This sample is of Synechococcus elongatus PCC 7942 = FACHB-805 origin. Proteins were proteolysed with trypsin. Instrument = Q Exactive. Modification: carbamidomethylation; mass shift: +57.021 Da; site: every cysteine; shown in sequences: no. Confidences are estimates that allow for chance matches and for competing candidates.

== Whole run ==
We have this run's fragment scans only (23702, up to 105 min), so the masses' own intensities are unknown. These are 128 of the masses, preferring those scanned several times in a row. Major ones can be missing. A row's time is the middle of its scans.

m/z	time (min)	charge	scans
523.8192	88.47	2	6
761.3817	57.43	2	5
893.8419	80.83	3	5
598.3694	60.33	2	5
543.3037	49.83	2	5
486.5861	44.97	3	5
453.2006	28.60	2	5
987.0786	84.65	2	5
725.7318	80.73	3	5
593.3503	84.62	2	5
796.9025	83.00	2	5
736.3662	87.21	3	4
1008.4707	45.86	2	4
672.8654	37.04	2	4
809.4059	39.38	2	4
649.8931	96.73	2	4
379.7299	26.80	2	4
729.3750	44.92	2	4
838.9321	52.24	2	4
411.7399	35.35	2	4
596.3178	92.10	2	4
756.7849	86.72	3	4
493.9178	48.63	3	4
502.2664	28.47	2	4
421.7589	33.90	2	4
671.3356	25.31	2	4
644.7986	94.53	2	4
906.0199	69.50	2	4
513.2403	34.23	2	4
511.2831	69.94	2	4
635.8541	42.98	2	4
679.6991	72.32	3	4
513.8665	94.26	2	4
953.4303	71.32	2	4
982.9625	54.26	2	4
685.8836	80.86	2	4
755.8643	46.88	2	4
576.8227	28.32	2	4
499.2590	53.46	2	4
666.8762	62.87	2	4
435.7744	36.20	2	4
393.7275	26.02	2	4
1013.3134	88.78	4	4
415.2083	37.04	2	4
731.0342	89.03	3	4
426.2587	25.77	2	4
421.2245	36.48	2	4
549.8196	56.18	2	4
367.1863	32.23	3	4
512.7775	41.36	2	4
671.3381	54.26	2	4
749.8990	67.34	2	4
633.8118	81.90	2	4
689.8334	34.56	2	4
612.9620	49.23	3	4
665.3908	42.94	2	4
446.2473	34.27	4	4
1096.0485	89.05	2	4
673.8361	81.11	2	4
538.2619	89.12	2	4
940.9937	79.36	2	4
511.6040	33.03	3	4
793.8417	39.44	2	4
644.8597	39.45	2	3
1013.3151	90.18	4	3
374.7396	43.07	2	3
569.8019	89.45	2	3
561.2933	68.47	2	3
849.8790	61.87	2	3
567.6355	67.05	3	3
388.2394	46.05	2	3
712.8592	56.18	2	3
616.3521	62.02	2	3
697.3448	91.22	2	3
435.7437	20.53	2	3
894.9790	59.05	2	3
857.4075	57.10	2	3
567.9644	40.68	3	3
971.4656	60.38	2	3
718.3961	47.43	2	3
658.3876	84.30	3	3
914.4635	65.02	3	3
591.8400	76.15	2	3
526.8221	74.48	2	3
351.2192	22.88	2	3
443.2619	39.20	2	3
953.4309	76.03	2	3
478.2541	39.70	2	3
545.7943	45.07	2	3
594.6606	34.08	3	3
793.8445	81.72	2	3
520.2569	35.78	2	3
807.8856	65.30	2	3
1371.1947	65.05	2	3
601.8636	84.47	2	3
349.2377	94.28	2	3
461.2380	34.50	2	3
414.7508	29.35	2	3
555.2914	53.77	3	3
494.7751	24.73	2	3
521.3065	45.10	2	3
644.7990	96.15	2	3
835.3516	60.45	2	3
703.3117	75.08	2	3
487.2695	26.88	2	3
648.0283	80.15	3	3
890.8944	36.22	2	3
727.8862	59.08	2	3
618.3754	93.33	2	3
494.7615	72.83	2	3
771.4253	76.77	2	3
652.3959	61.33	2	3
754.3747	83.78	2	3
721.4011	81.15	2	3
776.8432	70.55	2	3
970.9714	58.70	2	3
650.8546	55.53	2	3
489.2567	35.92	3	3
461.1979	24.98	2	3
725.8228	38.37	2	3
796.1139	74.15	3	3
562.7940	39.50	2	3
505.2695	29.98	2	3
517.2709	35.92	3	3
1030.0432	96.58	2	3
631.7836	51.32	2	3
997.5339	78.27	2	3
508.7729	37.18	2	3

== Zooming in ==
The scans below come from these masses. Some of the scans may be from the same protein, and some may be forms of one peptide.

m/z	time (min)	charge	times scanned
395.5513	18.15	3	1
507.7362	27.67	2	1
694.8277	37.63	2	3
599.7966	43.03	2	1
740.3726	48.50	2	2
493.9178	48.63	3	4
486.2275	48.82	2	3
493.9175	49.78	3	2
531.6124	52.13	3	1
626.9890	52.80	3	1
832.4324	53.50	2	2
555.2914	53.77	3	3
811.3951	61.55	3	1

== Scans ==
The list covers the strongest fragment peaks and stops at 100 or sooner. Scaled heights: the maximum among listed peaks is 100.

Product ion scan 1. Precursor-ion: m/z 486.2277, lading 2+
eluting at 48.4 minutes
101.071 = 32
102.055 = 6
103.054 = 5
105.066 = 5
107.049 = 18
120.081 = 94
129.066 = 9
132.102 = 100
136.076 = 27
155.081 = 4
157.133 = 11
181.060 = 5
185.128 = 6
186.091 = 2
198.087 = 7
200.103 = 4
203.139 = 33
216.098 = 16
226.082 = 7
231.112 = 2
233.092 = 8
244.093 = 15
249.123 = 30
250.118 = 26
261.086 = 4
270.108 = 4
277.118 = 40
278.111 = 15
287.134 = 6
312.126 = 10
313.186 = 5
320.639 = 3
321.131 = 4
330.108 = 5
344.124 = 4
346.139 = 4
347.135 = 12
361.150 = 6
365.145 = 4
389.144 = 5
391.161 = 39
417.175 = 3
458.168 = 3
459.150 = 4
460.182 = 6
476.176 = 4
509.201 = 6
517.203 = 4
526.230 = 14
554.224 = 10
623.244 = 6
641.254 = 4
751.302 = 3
Call: FENYSQAL - 99%
Assignments:
101.071	imm(Q)
102.055	imm(E)
120.081	imm(F)
132.102	y1
136.076	imm(Y)
185.128	y2-H2O
198.087	SQ-H2O internal
200.103	QA internal
203.139	y2
216.098	SQ internal
226.082	EN-H2O internal
244.093	EN internal
249.123	a2
250.118	NY-CO internal
277.118	b2
278.111	NY internal
287.134	SQA internal
313.186	y3-H2O
347.135	NYS-H2O internal
365.145	NYS internal
391.161	b3
526.230	a4
554.224	b4
623.244	b5-H2O
641.254	b5
751.302	b6-H2O

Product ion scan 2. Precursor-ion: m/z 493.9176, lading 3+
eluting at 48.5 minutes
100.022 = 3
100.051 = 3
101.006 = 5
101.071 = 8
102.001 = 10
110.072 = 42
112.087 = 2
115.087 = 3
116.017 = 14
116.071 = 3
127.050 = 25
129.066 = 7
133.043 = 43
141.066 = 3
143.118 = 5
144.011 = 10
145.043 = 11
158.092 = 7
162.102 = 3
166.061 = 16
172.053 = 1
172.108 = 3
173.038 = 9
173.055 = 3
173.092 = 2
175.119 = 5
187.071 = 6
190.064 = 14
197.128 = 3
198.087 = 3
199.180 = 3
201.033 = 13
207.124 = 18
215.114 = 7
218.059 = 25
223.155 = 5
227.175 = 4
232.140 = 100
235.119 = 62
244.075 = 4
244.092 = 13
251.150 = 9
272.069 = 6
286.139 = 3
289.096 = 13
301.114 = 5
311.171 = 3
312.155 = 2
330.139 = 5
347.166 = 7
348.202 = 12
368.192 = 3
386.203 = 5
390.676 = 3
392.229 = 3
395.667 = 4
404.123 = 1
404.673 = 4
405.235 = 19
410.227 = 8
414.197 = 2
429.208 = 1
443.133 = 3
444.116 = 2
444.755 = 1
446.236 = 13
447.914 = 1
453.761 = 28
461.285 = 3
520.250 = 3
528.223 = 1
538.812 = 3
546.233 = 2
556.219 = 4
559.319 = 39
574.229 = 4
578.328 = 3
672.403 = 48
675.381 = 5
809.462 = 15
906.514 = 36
Call: CGADGLPHLIVDGR - 99%
Assignments:
101.071	GA-CO internal
110.072	imm(H)
112.087	imm(R-NH3)
129.066	GA internal
133.043	a1
158.092	y1-NH3
173.055	DG internal
175.119	y1
187.071	AD internal
190.064	a2
199.180	LI-CO internal
207.124	PH-CO internal
215.114	y2-NH3
218.059	b2
223.155	HL-CO internal
227.175	LI internal
232.140	y2
235.119	PH internal
244.092	GAD internal
251.150	HL internal
286.139	DGL internal
289.096	b3
301.114	GADG internal
330.139	y3-NH3
347.166	y3
348.202	LPH internal
395.667	b8-H2O^2
404.123	b4
404.673	b8^2
405.235	y7^2
429.208	y4-NH3
443.133	b5-H2O
444.755	y8-H2O^2
446.236	y4
453.761	y8^2
461.285	LPHL internal
538.812	y10^2
546.233	a6
556.219	b6-H2O
559.319	y5
574.229	b6
672.403	y6
675.381	PHLIVD internal
809.462	y7
906.514	y8

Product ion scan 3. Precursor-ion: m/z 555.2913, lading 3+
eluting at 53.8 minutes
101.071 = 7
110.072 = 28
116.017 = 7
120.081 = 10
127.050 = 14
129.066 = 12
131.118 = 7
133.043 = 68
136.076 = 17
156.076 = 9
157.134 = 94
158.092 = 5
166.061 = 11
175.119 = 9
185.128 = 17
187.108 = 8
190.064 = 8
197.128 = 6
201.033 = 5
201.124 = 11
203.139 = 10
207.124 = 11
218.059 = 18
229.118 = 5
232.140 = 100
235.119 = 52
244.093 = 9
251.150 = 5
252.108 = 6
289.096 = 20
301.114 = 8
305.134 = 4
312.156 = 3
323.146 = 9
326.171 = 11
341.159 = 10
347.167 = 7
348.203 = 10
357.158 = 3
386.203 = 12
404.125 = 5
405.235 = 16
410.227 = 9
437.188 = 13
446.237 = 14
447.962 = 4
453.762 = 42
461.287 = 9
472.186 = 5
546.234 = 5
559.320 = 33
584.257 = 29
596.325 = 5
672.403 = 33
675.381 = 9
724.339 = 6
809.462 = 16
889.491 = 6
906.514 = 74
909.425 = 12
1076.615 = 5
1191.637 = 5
Against scan 2, this peptide measures about 184.12 Da heavier. Shared peaks include that scan's y3, y4, y5, y6, y7, y7^2, y8 and y8^2.
Call: ALCGADGLPHLIVDGR - 99%
Assignments:
101.071	GA-CO internal
110.072	imm(H)
129.066	GA internal
133.043	imm(C(cam))
157.134	a2
158.092	y1-NH3
175.119	y1
185.128	b2
190.064	CG-CO internal
207.124	PH-CO internal
218.059	CG internal
232.140	y2
235.119	PH internal
244.093	GAD internal
251.150	HL internal
289.096	CGA internal
301.114	GADG internal
347.167	y3
348.203	LPH internal
404.125	CGAD internal
405.235	y7^2
446.237	y4
453.762	y8^2
461.287	LPHL internal
559.320	y5
596.325	y11^2
672.403	y6
675.381	PHLIVD internal
809.462	y7
889.491	y8-NH3
906.514	y8
1076.615	y10
1191.637	y11

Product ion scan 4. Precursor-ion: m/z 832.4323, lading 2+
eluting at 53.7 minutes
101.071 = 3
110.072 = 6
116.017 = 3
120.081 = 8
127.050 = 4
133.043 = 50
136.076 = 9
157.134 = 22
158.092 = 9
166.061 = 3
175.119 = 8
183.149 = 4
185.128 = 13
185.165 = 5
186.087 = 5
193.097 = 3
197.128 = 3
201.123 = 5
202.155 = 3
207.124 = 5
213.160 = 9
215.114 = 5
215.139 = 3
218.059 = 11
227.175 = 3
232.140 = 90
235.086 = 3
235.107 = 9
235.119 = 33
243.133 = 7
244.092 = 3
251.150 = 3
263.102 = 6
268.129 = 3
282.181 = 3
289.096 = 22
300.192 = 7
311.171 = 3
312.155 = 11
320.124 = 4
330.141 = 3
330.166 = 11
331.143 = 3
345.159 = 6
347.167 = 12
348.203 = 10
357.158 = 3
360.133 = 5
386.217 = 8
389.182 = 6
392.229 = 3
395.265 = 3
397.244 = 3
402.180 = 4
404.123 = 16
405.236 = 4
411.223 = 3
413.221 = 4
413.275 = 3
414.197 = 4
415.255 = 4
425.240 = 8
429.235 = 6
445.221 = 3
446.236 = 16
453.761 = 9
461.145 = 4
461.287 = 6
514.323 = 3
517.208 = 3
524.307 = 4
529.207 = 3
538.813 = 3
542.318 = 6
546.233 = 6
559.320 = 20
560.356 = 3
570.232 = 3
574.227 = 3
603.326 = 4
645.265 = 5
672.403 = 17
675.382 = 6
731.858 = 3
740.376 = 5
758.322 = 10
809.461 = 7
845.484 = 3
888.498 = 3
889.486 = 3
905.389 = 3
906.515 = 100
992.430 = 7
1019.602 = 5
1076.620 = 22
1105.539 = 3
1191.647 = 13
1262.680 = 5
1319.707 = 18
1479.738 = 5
Same neutral mass as scan 3, at another charge and at about the same time. The peaks in common include scan 3's y4, y5, y6, y7, y8, y8^2, y10 and y11.
Call: ALCGADGLPHLIVDGR - 99%
Assignments:
110.072	imm(H)
133.043	imm(C(cam))
157.134	a2
158.092	y1-NH3
175.119	y1
185.128	b2
185.165	IV-CO internal
207.124	PH-CO internal
213.160	IV internal
215.114	y2-NH3
218.059	CG internal
227.175	LI internal
232.140	y2
235.119	PH internal
244.092	GAD internal
251.150	HL internal
289.096	CGA internal
330.141	y3-NH3
331.143	LCG internal
345.159	b3
347.167	y3
348.203	LPH internal
402.180	b4
404.123	CGAD internal
446.236	y4
453.761	y8^2
461.287	LPHL internal
538.813	y10^2
559.320	y5
560.356	PHLIV internal
570.232	b6-H2O
645.265	b7
672.403	y6
675.382	PHLIVD internal
731.858	y14-NH3^2
740.376	y14^2
809.461	y7
888.498	y8-H2O
889.486	y8-NH3
906.515	y8
1019.602	y9
1076.620	y10
1105.539	b11
1191.647	y11
1262.680	y12
1319.707	y13
1479.738	y14

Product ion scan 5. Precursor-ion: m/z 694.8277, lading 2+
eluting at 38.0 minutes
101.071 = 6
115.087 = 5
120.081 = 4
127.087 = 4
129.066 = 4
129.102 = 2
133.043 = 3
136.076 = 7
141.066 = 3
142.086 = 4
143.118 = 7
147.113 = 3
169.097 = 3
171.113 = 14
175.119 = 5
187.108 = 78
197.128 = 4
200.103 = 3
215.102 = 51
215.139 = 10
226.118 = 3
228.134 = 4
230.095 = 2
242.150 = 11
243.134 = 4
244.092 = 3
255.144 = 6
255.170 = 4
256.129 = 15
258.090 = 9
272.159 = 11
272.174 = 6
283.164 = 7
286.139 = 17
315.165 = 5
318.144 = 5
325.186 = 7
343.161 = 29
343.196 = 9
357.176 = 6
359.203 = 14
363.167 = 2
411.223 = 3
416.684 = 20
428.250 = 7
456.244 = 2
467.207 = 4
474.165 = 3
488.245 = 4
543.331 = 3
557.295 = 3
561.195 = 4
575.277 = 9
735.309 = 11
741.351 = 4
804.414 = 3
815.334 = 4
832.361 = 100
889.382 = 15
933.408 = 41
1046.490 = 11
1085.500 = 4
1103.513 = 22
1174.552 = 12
Call: DVAGLTPCSESPR - 99%
Assignments:
101.071	AG-CO internal
129.066	AG internal
133.043	imm(C(cam))
143.118	VA-CO internal
171.113	VA internal
175.119	y1
187.108	a2
197.128	LT-H2O internal
215.102	b2
215.139	LT internal
228.134	VAG internal
230.095	PC-CO internal
242.150	AGL internal
255.144	y2-NH3
258.090	PC internal
272.159	GLT internal
272.174	y2
286.139	b3
315.165	a4
343.161	b4
343.196	AGLT internal
359.203	y3
416.684	y7^2
428.250	a5
456.244	b5
467.207	y8^2
474.165	PCSE internal
488.245	y4
557.295	b6
561.195	PCSES internal
575.277	y5
735.309	y6
815.334	y7-NH3
832.361	y7
933.408	y8
1046.490	y9
1085.500	y10-H2O
1103.513	y10
1174.552	y11

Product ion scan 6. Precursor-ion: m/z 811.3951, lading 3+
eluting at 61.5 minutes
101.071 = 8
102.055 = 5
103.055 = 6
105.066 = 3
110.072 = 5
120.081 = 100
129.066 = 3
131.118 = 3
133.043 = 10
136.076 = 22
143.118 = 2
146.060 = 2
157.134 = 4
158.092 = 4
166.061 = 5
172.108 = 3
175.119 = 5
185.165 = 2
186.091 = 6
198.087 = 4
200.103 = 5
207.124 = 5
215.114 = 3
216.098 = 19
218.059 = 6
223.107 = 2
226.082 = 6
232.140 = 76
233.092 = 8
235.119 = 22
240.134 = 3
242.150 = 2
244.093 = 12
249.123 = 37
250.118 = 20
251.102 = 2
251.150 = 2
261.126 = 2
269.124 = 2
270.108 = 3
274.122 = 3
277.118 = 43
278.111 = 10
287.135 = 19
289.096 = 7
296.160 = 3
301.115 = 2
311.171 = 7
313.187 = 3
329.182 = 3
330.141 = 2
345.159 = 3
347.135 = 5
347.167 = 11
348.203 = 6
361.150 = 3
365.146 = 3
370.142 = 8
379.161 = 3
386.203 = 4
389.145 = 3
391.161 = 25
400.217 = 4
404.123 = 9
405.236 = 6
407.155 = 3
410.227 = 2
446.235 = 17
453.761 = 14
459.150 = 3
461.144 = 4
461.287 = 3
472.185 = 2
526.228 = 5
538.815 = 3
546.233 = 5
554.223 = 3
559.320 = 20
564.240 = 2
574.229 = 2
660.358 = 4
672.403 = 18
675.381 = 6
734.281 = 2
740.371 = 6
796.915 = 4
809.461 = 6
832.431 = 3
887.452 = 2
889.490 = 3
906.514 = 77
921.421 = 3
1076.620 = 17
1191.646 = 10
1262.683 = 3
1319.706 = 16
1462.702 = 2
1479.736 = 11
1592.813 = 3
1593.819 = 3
Against scan 3, the neutral mass is about 768.31 Da heavier. Shared peaks include that scan's y5, y6, y7, y7^2, y8, y8^2, y10 and y11.
Call: FENYSQALCGADGLPHLIVDGR - 99%
Assignments:
101.071	imm(Q)
102.055	imm(E)
110.072	imm(H)
120.081	imm(F)
129.066	GA internal
133.043	imm(C(cam))
136.076	imm(Y)
158.092	y1-NH3
172.108	QA-CO internal
175.119	y1
198.087	SQ-H2O internal
200.103	QA internal
207.124	PH-CO internal
215.114	y2-NH3
216.098	SQ internal
218.059	CG internal
223.107	YS-CO internal
226.082	EN-H2O internal
232.140	y2
233.092	YS-H2O internal
235.119	PH internal
244.093	EN internal
249.123	a2
250.118	NY-CO internal
251.102	YS internal
251.150	HL internal
269.124	SQA-H2O internal
274.122	LC internal
277.118	b2
278.111	NY internal
287.135	SQA internal
289.096	CGA internal
301.115	GADG internal
313.187	QAL internal
330.141	y3-NH3
345.159	ALC internal
347.135	NYS-H2O internal
347.167	y3
348.203	LPH internal
361.150	YSQ-H2O internal
365.146	NYS internal
379.161	YSQ internal
389.145	ENY-H2O internal
391.161	b3
400.217	SQAL internal
404.123	CGAD internal
405.236	y7^2
407.155	ENY internal
446.235	y4
453.761	y8^2
461.287	LPHL internal
526.228	a4
538.815	y10^2
554.223	b4
559.320	y5
660.358	y13^2
672.403	y6
675.381	PHLIVD internal
740.371	y14^2
796.915	y15^2
809.461	y7
832.431	y16^2
887.452	y17-H2O^2
889.490	y8-NH3
906.514	y8
1076.620	y10
1191.646	y11
1262.683	y12
1319.706	y13
1462.702	y14-NH3
1479.736	y14
1592.813	y15
1593.819	y15 M+1

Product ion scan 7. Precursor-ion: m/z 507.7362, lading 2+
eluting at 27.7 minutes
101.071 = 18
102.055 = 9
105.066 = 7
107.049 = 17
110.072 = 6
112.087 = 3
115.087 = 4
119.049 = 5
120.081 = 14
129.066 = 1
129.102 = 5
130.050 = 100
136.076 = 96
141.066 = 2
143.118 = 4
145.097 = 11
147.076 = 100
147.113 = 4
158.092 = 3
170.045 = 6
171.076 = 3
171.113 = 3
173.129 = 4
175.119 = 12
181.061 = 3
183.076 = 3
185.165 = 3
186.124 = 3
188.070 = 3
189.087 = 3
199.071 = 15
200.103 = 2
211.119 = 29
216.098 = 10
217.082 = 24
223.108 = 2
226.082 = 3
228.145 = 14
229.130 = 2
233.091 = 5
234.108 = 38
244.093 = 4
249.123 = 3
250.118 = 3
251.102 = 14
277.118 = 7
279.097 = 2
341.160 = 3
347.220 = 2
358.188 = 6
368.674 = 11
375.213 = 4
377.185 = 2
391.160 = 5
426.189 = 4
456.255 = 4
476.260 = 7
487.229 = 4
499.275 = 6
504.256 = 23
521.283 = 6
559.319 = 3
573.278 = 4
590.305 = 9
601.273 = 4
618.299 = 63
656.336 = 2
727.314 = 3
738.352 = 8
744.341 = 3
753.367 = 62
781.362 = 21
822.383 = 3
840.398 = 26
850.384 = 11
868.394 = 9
Call: ARFENYSQ - 99%
Assignments:
101.071	imm(Q)
102.055	imm(E)
112.087	imm(R-NH3)
120.081	imm(F)
129.066	y1-H2O
130.050	y1-NH3
136.076	imm(Y)
147.076	y1
211.119	b2-NH3
216.098	y2-H2O
217.082	y2-NH3
223.108	YS-CO internal
226.082	EN-H2O internal
228.145	b2
233.091	YS-H2O internal
234.108	y2
244.093	EN internal
249.123	FE-CO internal
251.102	YS internal
277.118	FE internal
347.220	a3
358.188	b3-NH3
375.213	b3
391.160	FEN internal
426.189	b7-NH3^2
476.260	a4
487.229	b4-NH3
504.256	b4
590.305	a5
601.273	b5-NH3
618.299	b5
753.367	a6
781.362	b6
840.398	a7
850.384	b7-H2O
868.394	b7

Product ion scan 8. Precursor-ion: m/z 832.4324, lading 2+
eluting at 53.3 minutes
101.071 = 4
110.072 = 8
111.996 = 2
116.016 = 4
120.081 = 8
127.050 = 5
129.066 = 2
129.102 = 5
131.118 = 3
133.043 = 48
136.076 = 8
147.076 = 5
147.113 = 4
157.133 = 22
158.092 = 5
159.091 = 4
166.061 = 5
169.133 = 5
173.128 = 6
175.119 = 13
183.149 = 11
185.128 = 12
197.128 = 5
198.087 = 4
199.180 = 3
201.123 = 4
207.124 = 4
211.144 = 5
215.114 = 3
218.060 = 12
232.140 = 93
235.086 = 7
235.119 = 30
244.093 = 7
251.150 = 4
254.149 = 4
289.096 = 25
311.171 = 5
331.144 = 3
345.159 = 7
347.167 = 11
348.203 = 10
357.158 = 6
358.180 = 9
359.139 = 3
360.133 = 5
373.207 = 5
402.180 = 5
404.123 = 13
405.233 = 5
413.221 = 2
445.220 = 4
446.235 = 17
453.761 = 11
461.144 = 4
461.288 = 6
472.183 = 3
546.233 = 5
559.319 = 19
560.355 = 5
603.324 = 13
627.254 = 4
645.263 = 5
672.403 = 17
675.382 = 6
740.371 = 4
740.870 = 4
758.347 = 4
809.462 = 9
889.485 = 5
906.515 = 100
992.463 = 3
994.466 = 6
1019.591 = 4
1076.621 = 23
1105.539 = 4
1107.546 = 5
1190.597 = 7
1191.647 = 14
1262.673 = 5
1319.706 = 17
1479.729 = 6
The same precursor as scan 4 and at about the same time. Shared peaks include that scan's y8^2, y9, y10, y11, y12, y13, y14 and y14^2.
Call: ALCGADGLPHLIVDGR - 99%
Assignments:
101.071	GA-CO internal
110.072	imm(H)
129.066	GA internal
133.043	imm(C(cam))
157.133	a2
158.092	y1-NH3
175.119	y1
183.149	LP-CO internal
185.128	b2
207.124	PH-CO internal
211.144	LP internal
215.114	y2-NH3
218.060	CG internal
232.140	y2
235.119	PH internal
244.093	GAD internal
251.150	HL internal
289.096	CGA internal
331.144	LCG internal
345.159	b3
347.167	y3
348.203	LPH internal
402.180	b4
404.123	CGAD internal
446.235	y4
453.761	y8^2
461.288	LPHL internal
559.319	y5
560.355	PHLIV internal
627.254	b7-H2O
645.263	b7
672.403	y6
675.382	PHLIVD internal
740.371	y14^2
740.870	y14^2 M+1
758.347	b8
809.462	y7
889.485	y8-NH3
906.515	y8
992.463	b10
1019.591	y9
1076.621	y10
1105.539	b11
1191.647	y11
1262.673	y12
1319.706	y13
1479.729	y14

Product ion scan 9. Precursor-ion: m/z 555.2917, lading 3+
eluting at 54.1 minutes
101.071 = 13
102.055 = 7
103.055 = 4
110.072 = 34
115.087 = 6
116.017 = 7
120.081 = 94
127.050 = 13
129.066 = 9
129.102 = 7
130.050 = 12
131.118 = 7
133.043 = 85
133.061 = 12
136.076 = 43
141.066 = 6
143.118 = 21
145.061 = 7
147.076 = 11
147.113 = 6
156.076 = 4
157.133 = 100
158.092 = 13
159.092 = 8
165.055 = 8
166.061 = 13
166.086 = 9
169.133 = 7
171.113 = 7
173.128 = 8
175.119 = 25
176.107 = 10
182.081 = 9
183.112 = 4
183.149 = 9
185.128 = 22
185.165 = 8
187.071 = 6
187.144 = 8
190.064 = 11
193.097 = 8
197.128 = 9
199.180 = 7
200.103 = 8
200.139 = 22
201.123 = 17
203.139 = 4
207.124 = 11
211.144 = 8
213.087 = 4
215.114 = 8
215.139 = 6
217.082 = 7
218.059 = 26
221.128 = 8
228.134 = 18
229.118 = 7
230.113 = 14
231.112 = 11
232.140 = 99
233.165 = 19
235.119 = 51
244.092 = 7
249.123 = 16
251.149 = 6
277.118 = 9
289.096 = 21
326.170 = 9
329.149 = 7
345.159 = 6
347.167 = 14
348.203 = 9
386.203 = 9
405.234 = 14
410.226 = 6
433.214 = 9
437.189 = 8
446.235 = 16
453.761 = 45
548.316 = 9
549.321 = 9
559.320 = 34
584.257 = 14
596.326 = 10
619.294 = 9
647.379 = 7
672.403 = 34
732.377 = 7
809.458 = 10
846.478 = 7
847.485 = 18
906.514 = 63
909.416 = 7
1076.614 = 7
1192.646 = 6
The same precursor as scan 3 and at about the same time. Shared peaks include scan 3's y5, y6, y7, y7^2, y8, y8^2, y10 and y11^2.
Call: ALCGADGLPHLIVDGR - 99%
Assignments:
110.072	imm(H)
133.043	imm(C(cam))
157.133	a2
158.092	y1-NH3
175.119	y1
185.128	b2
215.114	y2-NH3
232.140	y2
244.092	GAD internal
289.096	CGA internal
345.159	b3
347.167	y3
348.203	LPH internal
405.234	y7^2
446.235	y4
453.761	y8^2
559.320	y5
596.326	y11^2
672.403	y6
809.458	y7
906.514	y8
1076.614	y10

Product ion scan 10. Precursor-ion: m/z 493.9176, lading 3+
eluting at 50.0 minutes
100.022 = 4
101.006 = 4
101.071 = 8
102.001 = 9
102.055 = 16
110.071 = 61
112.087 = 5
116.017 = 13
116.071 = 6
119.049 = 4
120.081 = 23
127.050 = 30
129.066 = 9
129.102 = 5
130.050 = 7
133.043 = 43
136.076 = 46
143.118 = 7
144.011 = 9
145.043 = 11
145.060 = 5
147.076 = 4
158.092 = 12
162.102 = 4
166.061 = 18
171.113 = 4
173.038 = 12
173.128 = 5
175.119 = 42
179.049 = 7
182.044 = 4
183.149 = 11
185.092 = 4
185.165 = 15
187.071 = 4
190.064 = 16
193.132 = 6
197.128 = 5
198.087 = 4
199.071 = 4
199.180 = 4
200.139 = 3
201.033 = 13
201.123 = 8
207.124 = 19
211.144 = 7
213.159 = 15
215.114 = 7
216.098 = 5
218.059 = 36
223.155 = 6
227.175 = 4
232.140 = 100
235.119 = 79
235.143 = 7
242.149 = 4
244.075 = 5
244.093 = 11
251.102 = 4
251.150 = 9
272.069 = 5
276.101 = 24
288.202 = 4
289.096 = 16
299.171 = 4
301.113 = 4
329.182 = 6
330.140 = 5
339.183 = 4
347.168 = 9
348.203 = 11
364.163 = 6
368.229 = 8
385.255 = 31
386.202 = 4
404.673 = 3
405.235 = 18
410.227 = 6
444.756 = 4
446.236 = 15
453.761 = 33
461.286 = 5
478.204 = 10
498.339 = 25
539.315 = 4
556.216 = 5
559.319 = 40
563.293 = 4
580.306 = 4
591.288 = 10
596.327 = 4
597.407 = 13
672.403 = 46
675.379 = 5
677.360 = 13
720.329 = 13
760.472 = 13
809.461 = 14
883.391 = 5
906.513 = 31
Same precursor as scan 2, but 2 min later. Shared peaks include that scan's y3, y4, y5, y6, y7, y7^2, y8 and y8^2.
Call: CGADGLPHLIVDGR - 99%
Assignments:
101.071	GA-CO internal
110.071	imm(H)
112.087	imm(R-NH3)
129.066	GA internal
133.043	a1
143.118	GL-CO internal
158.092	y1-NH3
171.113	GL internal
175.119	y1
183.149	LP-CO internal
185.165	IV-CO internal
187.071	AD internal
190.064	a2
199.180	LI-CO internal
207.124	PH-CO internal
211.144	LP internal
213.159	IV internal
215.114	y2-NH3
218.059	b2
223.155	HL-CO internal
227.175	LI internal
232.140	y2
235.119	PH internal
244.093	GAD internal
251.150	HL internal
289.096	b3
301.113	GADG internal
330.140	y3-NH3
347.168	y3
348.203	LPH internal
404.673	b8^2
405.235	y7^2
444.756	y8-H2O^2
446.236	y4
453.761	y8^2
461.286	LPHL internal
556.216	b6-H2O
559.319	y5
596.327	y11^2
672.403	y6
675.379	PHLIVD internal
809.461	y7
906.513	y8

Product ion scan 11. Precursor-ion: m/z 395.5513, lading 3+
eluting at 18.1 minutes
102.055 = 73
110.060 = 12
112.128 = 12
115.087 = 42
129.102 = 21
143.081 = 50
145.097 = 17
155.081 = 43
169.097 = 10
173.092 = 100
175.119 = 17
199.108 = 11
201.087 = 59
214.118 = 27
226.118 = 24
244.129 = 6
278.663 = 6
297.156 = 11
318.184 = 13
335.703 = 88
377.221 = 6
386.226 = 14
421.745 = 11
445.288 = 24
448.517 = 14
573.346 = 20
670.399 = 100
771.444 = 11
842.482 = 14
Call: AEAAATPQAKAR - 99%
Assignments:
102.055	imm(E)
115.087	AA-CO internal
143.081	AA internal
173.092	a2
175.119	y1
199.108	TP internal
201.087	b2
214.118	AAA internal
226.118	PQ internal
244.129	a3
278.663	y5-NH3^2
297.156	PQA internal
335.703	y6^2
377.221	y7-H2O^2
386.226	y7^2
421.745	y8^2
445.288	y4
573.346	y5
670.399	y6
771.444	y7
842.482	y8

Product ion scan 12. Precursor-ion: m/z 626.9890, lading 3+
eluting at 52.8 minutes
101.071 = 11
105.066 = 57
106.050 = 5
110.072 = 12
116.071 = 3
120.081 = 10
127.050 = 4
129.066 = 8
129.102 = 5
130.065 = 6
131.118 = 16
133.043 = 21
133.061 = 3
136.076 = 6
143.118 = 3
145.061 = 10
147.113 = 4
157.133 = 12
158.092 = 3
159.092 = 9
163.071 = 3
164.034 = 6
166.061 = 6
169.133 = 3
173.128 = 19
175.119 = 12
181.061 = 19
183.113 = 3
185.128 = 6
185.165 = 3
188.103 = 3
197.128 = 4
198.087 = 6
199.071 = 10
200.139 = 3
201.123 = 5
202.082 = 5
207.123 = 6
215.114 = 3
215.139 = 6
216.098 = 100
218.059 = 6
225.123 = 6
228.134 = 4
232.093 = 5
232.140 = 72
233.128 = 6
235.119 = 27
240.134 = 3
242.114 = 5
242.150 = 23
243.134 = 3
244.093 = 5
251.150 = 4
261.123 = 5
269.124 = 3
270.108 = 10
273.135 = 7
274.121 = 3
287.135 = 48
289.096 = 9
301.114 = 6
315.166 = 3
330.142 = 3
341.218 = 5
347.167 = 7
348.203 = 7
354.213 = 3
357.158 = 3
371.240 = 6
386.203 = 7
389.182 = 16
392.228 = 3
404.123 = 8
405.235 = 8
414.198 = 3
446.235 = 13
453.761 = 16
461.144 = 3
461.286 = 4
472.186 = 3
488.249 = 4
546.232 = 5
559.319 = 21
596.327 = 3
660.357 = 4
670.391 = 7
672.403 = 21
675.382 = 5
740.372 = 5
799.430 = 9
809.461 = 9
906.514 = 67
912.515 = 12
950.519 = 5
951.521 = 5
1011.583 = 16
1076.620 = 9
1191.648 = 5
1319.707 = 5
Relative to scan 9, the neutral mass is about 215.09 Da heavier. The peaks in common include that scan's y5, y6, y7, y7^2, y8, y8^2, y10 and y11^2.
Call: SQALCGADGLPHLIVDGR - 99%
Assignments:
101.071	imm(Q)
110.072	imm(H)
129.066	GA internal
133.043	imm(C(cam))
157.133	AL-CO internal
158.092	y1-NH3
175.119	y1
185.128	AL internal
188.103	a2
198.087	b2-H2O
199.071	b2-NH3
207.123	PH-CO internal
215.114	y2-NH3
216.098	b2
218.059	CG internal
232.140	y2
235.119	PH internal
244.093	GAD internal
251.150	HL internal
269.124	b3-H2O
270.108	b3-NH3
274.121	LC internal
287.135	b3
289.096	CGA internal
301.114	GADG internal
330.142	y3-NH3
347.167	y3
348.203	LPH internal
404.123	CGAD internal
405.235	y7^2
446.235	y4
453.761	y8^2
461.286	LPHL internal
559.319	y5
596.327	y11^2
660.357	y13^2
672.403	y6
675.382	PHLIVD internal
740.372	y14^2
809.461	y7
906.514	y8
1076.620	y10
1191.648	y11
1319.707	y13

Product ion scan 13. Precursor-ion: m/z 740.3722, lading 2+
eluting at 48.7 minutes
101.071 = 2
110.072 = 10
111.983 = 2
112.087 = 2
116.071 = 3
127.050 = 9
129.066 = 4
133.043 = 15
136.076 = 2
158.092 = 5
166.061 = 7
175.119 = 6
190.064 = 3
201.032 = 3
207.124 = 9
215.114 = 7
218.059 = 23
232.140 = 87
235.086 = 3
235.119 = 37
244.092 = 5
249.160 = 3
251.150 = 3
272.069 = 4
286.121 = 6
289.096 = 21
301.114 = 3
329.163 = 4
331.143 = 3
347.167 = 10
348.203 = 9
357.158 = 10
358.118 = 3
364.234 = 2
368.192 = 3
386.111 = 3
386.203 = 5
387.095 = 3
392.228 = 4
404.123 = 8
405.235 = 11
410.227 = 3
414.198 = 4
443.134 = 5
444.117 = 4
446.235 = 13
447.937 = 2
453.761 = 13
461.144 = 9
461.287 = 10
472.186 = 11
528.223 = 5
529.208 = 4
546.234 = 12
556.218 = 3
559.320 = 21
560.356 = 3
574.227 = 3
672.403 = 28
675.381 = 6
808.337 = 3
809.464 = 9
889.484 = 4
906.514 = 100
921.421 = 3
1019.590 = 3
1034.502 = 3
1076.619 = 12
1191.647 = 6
Same neutral mass as scan 2, in a different charge state and at about the same time. Recurring here: scan 2's y3, y4, y5, y6, y7, y7^2, y8 and y8^2.
Call: CGADGLPHLIVDGR - 99%
Assignments:
101.071	GA-CO internal
110.072	imm(H)
112.087	imm(R-NH3)
129.066	GA internal
133.043	a1
158.092	y1-NH3
175.119	y1
190.064	a2
207.124	PH-CO internal
215.114	y2-NH3
218.059	b2
232.140	y2
235.119	PH internal
244.092	GAD internal
251.150	HL internal
289.096	b3
301.114	GADG internal
347.167	y3
348.203	LPH internal
364.234	HLI internal
386.111	b4-H2O
404.123	b4
405.235	y7^2
443.134	b5-H2O
446.235	y4
453.761	y8^2
461.144	b5
461.287	LPHL internal
546.234	a6
556.218	b6-H2O
559.320	y5
560.356	PHLIV internal
574.227	b6
672.403	y6
675.381	PHLIVD internal
808.337	b8
809.464	y7
889.484	y8-NH3
906.514	y8
921.421	b9
1019.590	y9
1034.502	b10
1076.619	y10
1191.647	y11

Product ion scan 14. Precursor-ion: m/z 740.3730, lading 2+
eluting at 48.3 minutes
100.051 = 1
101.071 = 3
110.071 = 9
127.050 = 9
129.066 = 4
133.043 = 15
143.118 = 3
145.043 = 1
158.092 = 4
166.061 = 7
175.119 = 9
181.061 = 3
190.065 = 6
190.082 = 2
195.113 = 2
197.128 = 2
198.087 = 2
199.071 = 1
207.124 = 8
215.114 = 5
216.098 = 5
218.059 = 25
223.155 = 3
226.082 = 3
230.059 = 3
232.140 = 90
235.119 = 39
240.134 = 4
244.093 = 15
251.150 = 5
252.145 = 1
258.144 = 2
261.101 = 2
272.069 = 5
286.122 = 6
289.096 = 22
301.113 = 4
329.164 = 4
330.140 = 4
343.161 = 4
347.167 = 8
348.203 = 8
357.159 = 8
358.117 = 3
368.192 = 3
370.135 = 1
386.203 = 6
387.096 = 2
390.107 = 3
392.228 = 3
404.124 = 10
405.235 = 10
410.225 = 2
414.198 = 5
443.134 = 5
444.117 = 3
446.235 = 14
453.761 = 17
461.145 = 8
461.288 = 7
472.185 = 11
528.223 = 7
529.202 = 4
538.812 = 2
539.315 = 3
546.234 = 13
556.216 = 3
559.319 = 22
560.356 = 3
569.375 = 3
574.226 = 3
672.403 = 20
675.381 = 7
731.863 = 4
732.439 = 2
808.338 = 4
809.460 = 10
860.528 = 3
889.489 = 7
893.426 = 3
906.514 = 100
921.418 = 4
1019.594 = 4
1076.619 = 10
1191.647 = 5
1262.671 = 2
Same neutral mass as scan 2, in a different charge state and at about the same time. Recurring here: that scan's y4, y5, y6, y7, y7^2, y8, y8^2 and y10^2.
Call: CGADGLPHLIVDGR - 99%
Assignments:
101.071	GA-CO internal
110.071	imm(H)
129.066	GA internal
133.043	a1
158.092	y1-NH3
175.119	y1
190.065	a2
207.124	PH-CO internal
215.114	y2-NH3
218.059	b2
223.155	HL-CO internal
232.140	y2
235.119	PH internal
244.093	GAD internal
251.150	HL internal
261.101	a3
289.096	b3
301.113	GADG internal
330.140	y3-NH3
347.167	y3
348.203	LPH internal
404.124	b4
405.235	y7^2
443.134	b5-H2O
446.235	y4
453.761	y8^2
461.145	b5
461.288	LPHL internal
538.812	y10^2
539.315	y10^2 M+1
546.234	a6
556.216	b6-H2O
559.319	y5
560.356	PHLIV internal
574.226	b6
672.403	y6
675.381	PHLIVD internal
731.863	p-NH3^2
808.338	b8
809.460	y7
889.489	y8-NH3
893.426	a9
906.514	y8
921.418	b9
1019.594	y9
1076.619	y10
1191.647	y11

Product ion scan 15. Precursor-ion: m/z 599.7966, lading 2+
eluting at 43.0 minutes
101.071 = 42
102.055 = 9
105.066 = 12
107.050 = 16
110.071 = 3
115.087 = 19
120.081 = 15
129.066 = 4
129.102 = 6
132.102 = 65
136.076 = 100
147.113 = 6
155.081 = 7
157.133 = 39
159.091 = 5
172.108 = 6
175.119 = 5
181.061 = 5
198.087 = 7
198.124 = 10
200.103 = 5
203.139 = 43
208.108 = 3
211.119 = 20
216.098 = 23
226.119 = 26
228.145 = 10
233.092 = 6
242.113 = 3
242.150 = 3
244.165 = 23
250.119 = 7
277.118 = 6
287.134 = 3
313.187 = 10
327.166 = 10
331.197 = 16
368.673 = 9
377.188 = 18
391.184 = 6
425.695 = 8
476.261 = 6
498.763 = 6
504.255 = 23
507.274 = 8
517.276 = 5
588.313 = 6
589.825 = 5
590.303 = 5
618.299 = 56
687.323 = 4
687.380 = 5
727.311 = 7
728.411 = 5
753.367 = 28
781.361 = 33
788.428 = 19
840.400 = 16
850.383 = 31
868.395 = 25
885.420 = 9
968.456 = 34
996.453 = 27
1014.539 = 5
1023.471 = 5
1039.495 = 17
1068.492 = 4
Relative to scan 7, this peptide measures about 184.12 Da heavier. Shared peaks include that scan's b2, b4, b5, b6 and b7. Shifted by that mass: scan 7's y1 to 331.197 (y3 here).
Call: ARFENYSQAL - 99%
Assignments:
101.071	imm(Q)
102.055	imm(E)
120.081	imm(F)
132.102	y1
136.076	imm(Y)
172.108	QA-CO internal
198.087	SQ-H2O internal
200.103	QA internal
203.139	y2
211.119	b2-NH3
216.098	SQ internal
228.145	b2
277.118	FE internal
287.134	SQA internal
313.187	y3-H2O
331.197	y3
391.184	b6^2
425.695	b7-H2O^2
476.261	a4
504.255	b4
590.303	a5
618.299	b5
753.367	a6
781.361	b6
840.400	a7
850.383	b7-H2O
868.395	b7
968.456	a8
996.453	b8

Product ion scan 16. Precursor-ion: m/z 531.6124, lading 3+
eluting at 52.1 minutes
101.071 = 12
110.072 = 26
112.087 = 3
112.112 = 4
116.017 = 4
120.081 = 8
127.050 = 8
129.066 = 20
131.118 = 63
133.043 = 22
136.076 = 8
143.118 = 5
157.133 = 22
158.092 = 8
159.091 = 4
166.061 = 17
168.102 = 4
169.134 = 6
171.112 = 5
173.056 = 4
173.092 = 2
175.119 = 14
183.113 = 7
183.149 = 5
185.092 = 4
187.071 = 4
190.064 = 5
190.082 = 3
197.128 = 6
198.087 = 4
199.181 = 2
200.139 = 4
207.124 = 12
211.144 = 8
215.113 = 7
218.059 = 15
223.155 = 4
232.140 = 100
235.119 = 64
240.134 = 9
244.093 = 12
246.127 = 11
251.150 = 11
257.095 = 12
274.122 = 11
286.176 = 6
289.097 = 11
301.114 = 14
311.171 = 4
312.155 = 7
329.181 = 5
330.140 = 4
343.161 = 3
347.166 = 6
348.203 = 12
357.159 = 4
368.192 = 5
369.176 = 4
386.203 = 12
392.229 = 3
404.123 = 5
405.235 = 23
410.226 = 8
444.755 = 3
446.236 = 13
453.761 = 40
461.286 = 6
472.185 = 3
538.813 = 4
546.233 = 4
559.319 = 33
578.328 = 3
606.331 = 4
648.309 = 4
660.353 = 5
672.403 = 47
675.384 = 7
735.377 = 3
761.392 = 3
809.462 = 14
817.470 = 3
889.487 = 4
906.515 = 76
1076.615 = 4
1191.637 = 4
Compared with scan 4, the neutral mass is about 71.03 Da lighter. Recurring here: scan 4's y5, y6, y7, y8, y8^2, y10, y10^2 and y11. Moved by the same mass: that scan's b3 to 274.122 (b2 here).
Call: LCGADGLPHLIVDGR - 99%
Assignments:
101.071	GA-CO internal
110.072	imm(H)
112.087	imm(R-NH3)
129.066	GA internal
133.043	imm(C(cam))
143.118	GL-CO internal
158.092	y1-NH3
171.112	GL internal
173.056	DG internal
175.119	y1
183.149	LP-CO internal
187.071	AD internal
190.064	CG-CO internal
207.124	PH-CO internal
211.144	LP internal
215.113	y2-NH3
218.059	CG internal
223.155	HL-CO internal
232.140	y2
235.119	PH internal
244.093	GAD internal
246.127	a2
251.150	HL internal
274.122	b2
289.097	CGA internal
301.114	GADG internal
330.140	y3-NH3
347.166	y3
348.203	LPH internal
404.123	CGAD internal
405.235	y7^2
444.755	y8-H2O^2
446.236	y4
453.761	y8^2
461.286	LPHL internal
538.813	y10^2
559.319	y5
660.353	y13^2
672.403	y6
675.384	PHLIVD internal
809.462	y7
889.487	y8-NH3
906.515	y8
1076.615	y10
1191.637	y11

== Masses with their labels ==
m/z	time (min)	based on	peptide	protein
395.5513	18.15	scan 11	AEAAATPQAKAR	psaF
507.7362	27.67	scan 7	ARFENYSQ	psaF
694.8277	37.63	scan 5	DVAGLTPCSESPR	psaF
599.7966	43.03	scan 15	ARFENYSQAL	psaF
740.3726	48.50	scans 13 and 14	CGADGLPHLIVDGR	psaF
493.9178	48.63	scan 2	CGADGLPHLIVDGR	psaF
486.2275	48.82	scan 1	FENYSQAL	psaF
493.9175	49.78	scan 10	CGADGLPHLIVDGR	psaF
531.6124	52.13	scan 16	LCGADGLPHLIVDGR	psaF
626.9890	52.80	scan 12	SQALCGADGLPHLIVDGR	psaF
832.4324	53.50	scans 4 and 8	ALCGADGLPHLIVDGR	psaF
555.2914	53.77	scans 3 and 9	ALCGADGLPHLIVDGR	psaF
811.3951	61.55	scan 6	FENYSQALCGADGLPHLIVDGR	psaF

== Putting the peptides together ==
- Scans 1, 2, 3, 4, 5, 6, 7, 8, 9, 10, 11, 12, 13, 14, 15 and 16: 10 peptides of Photosystem I reaction center subunit III (psaF, P31083). These scans cover residues 24-36 and 41-74 of its 159 residues.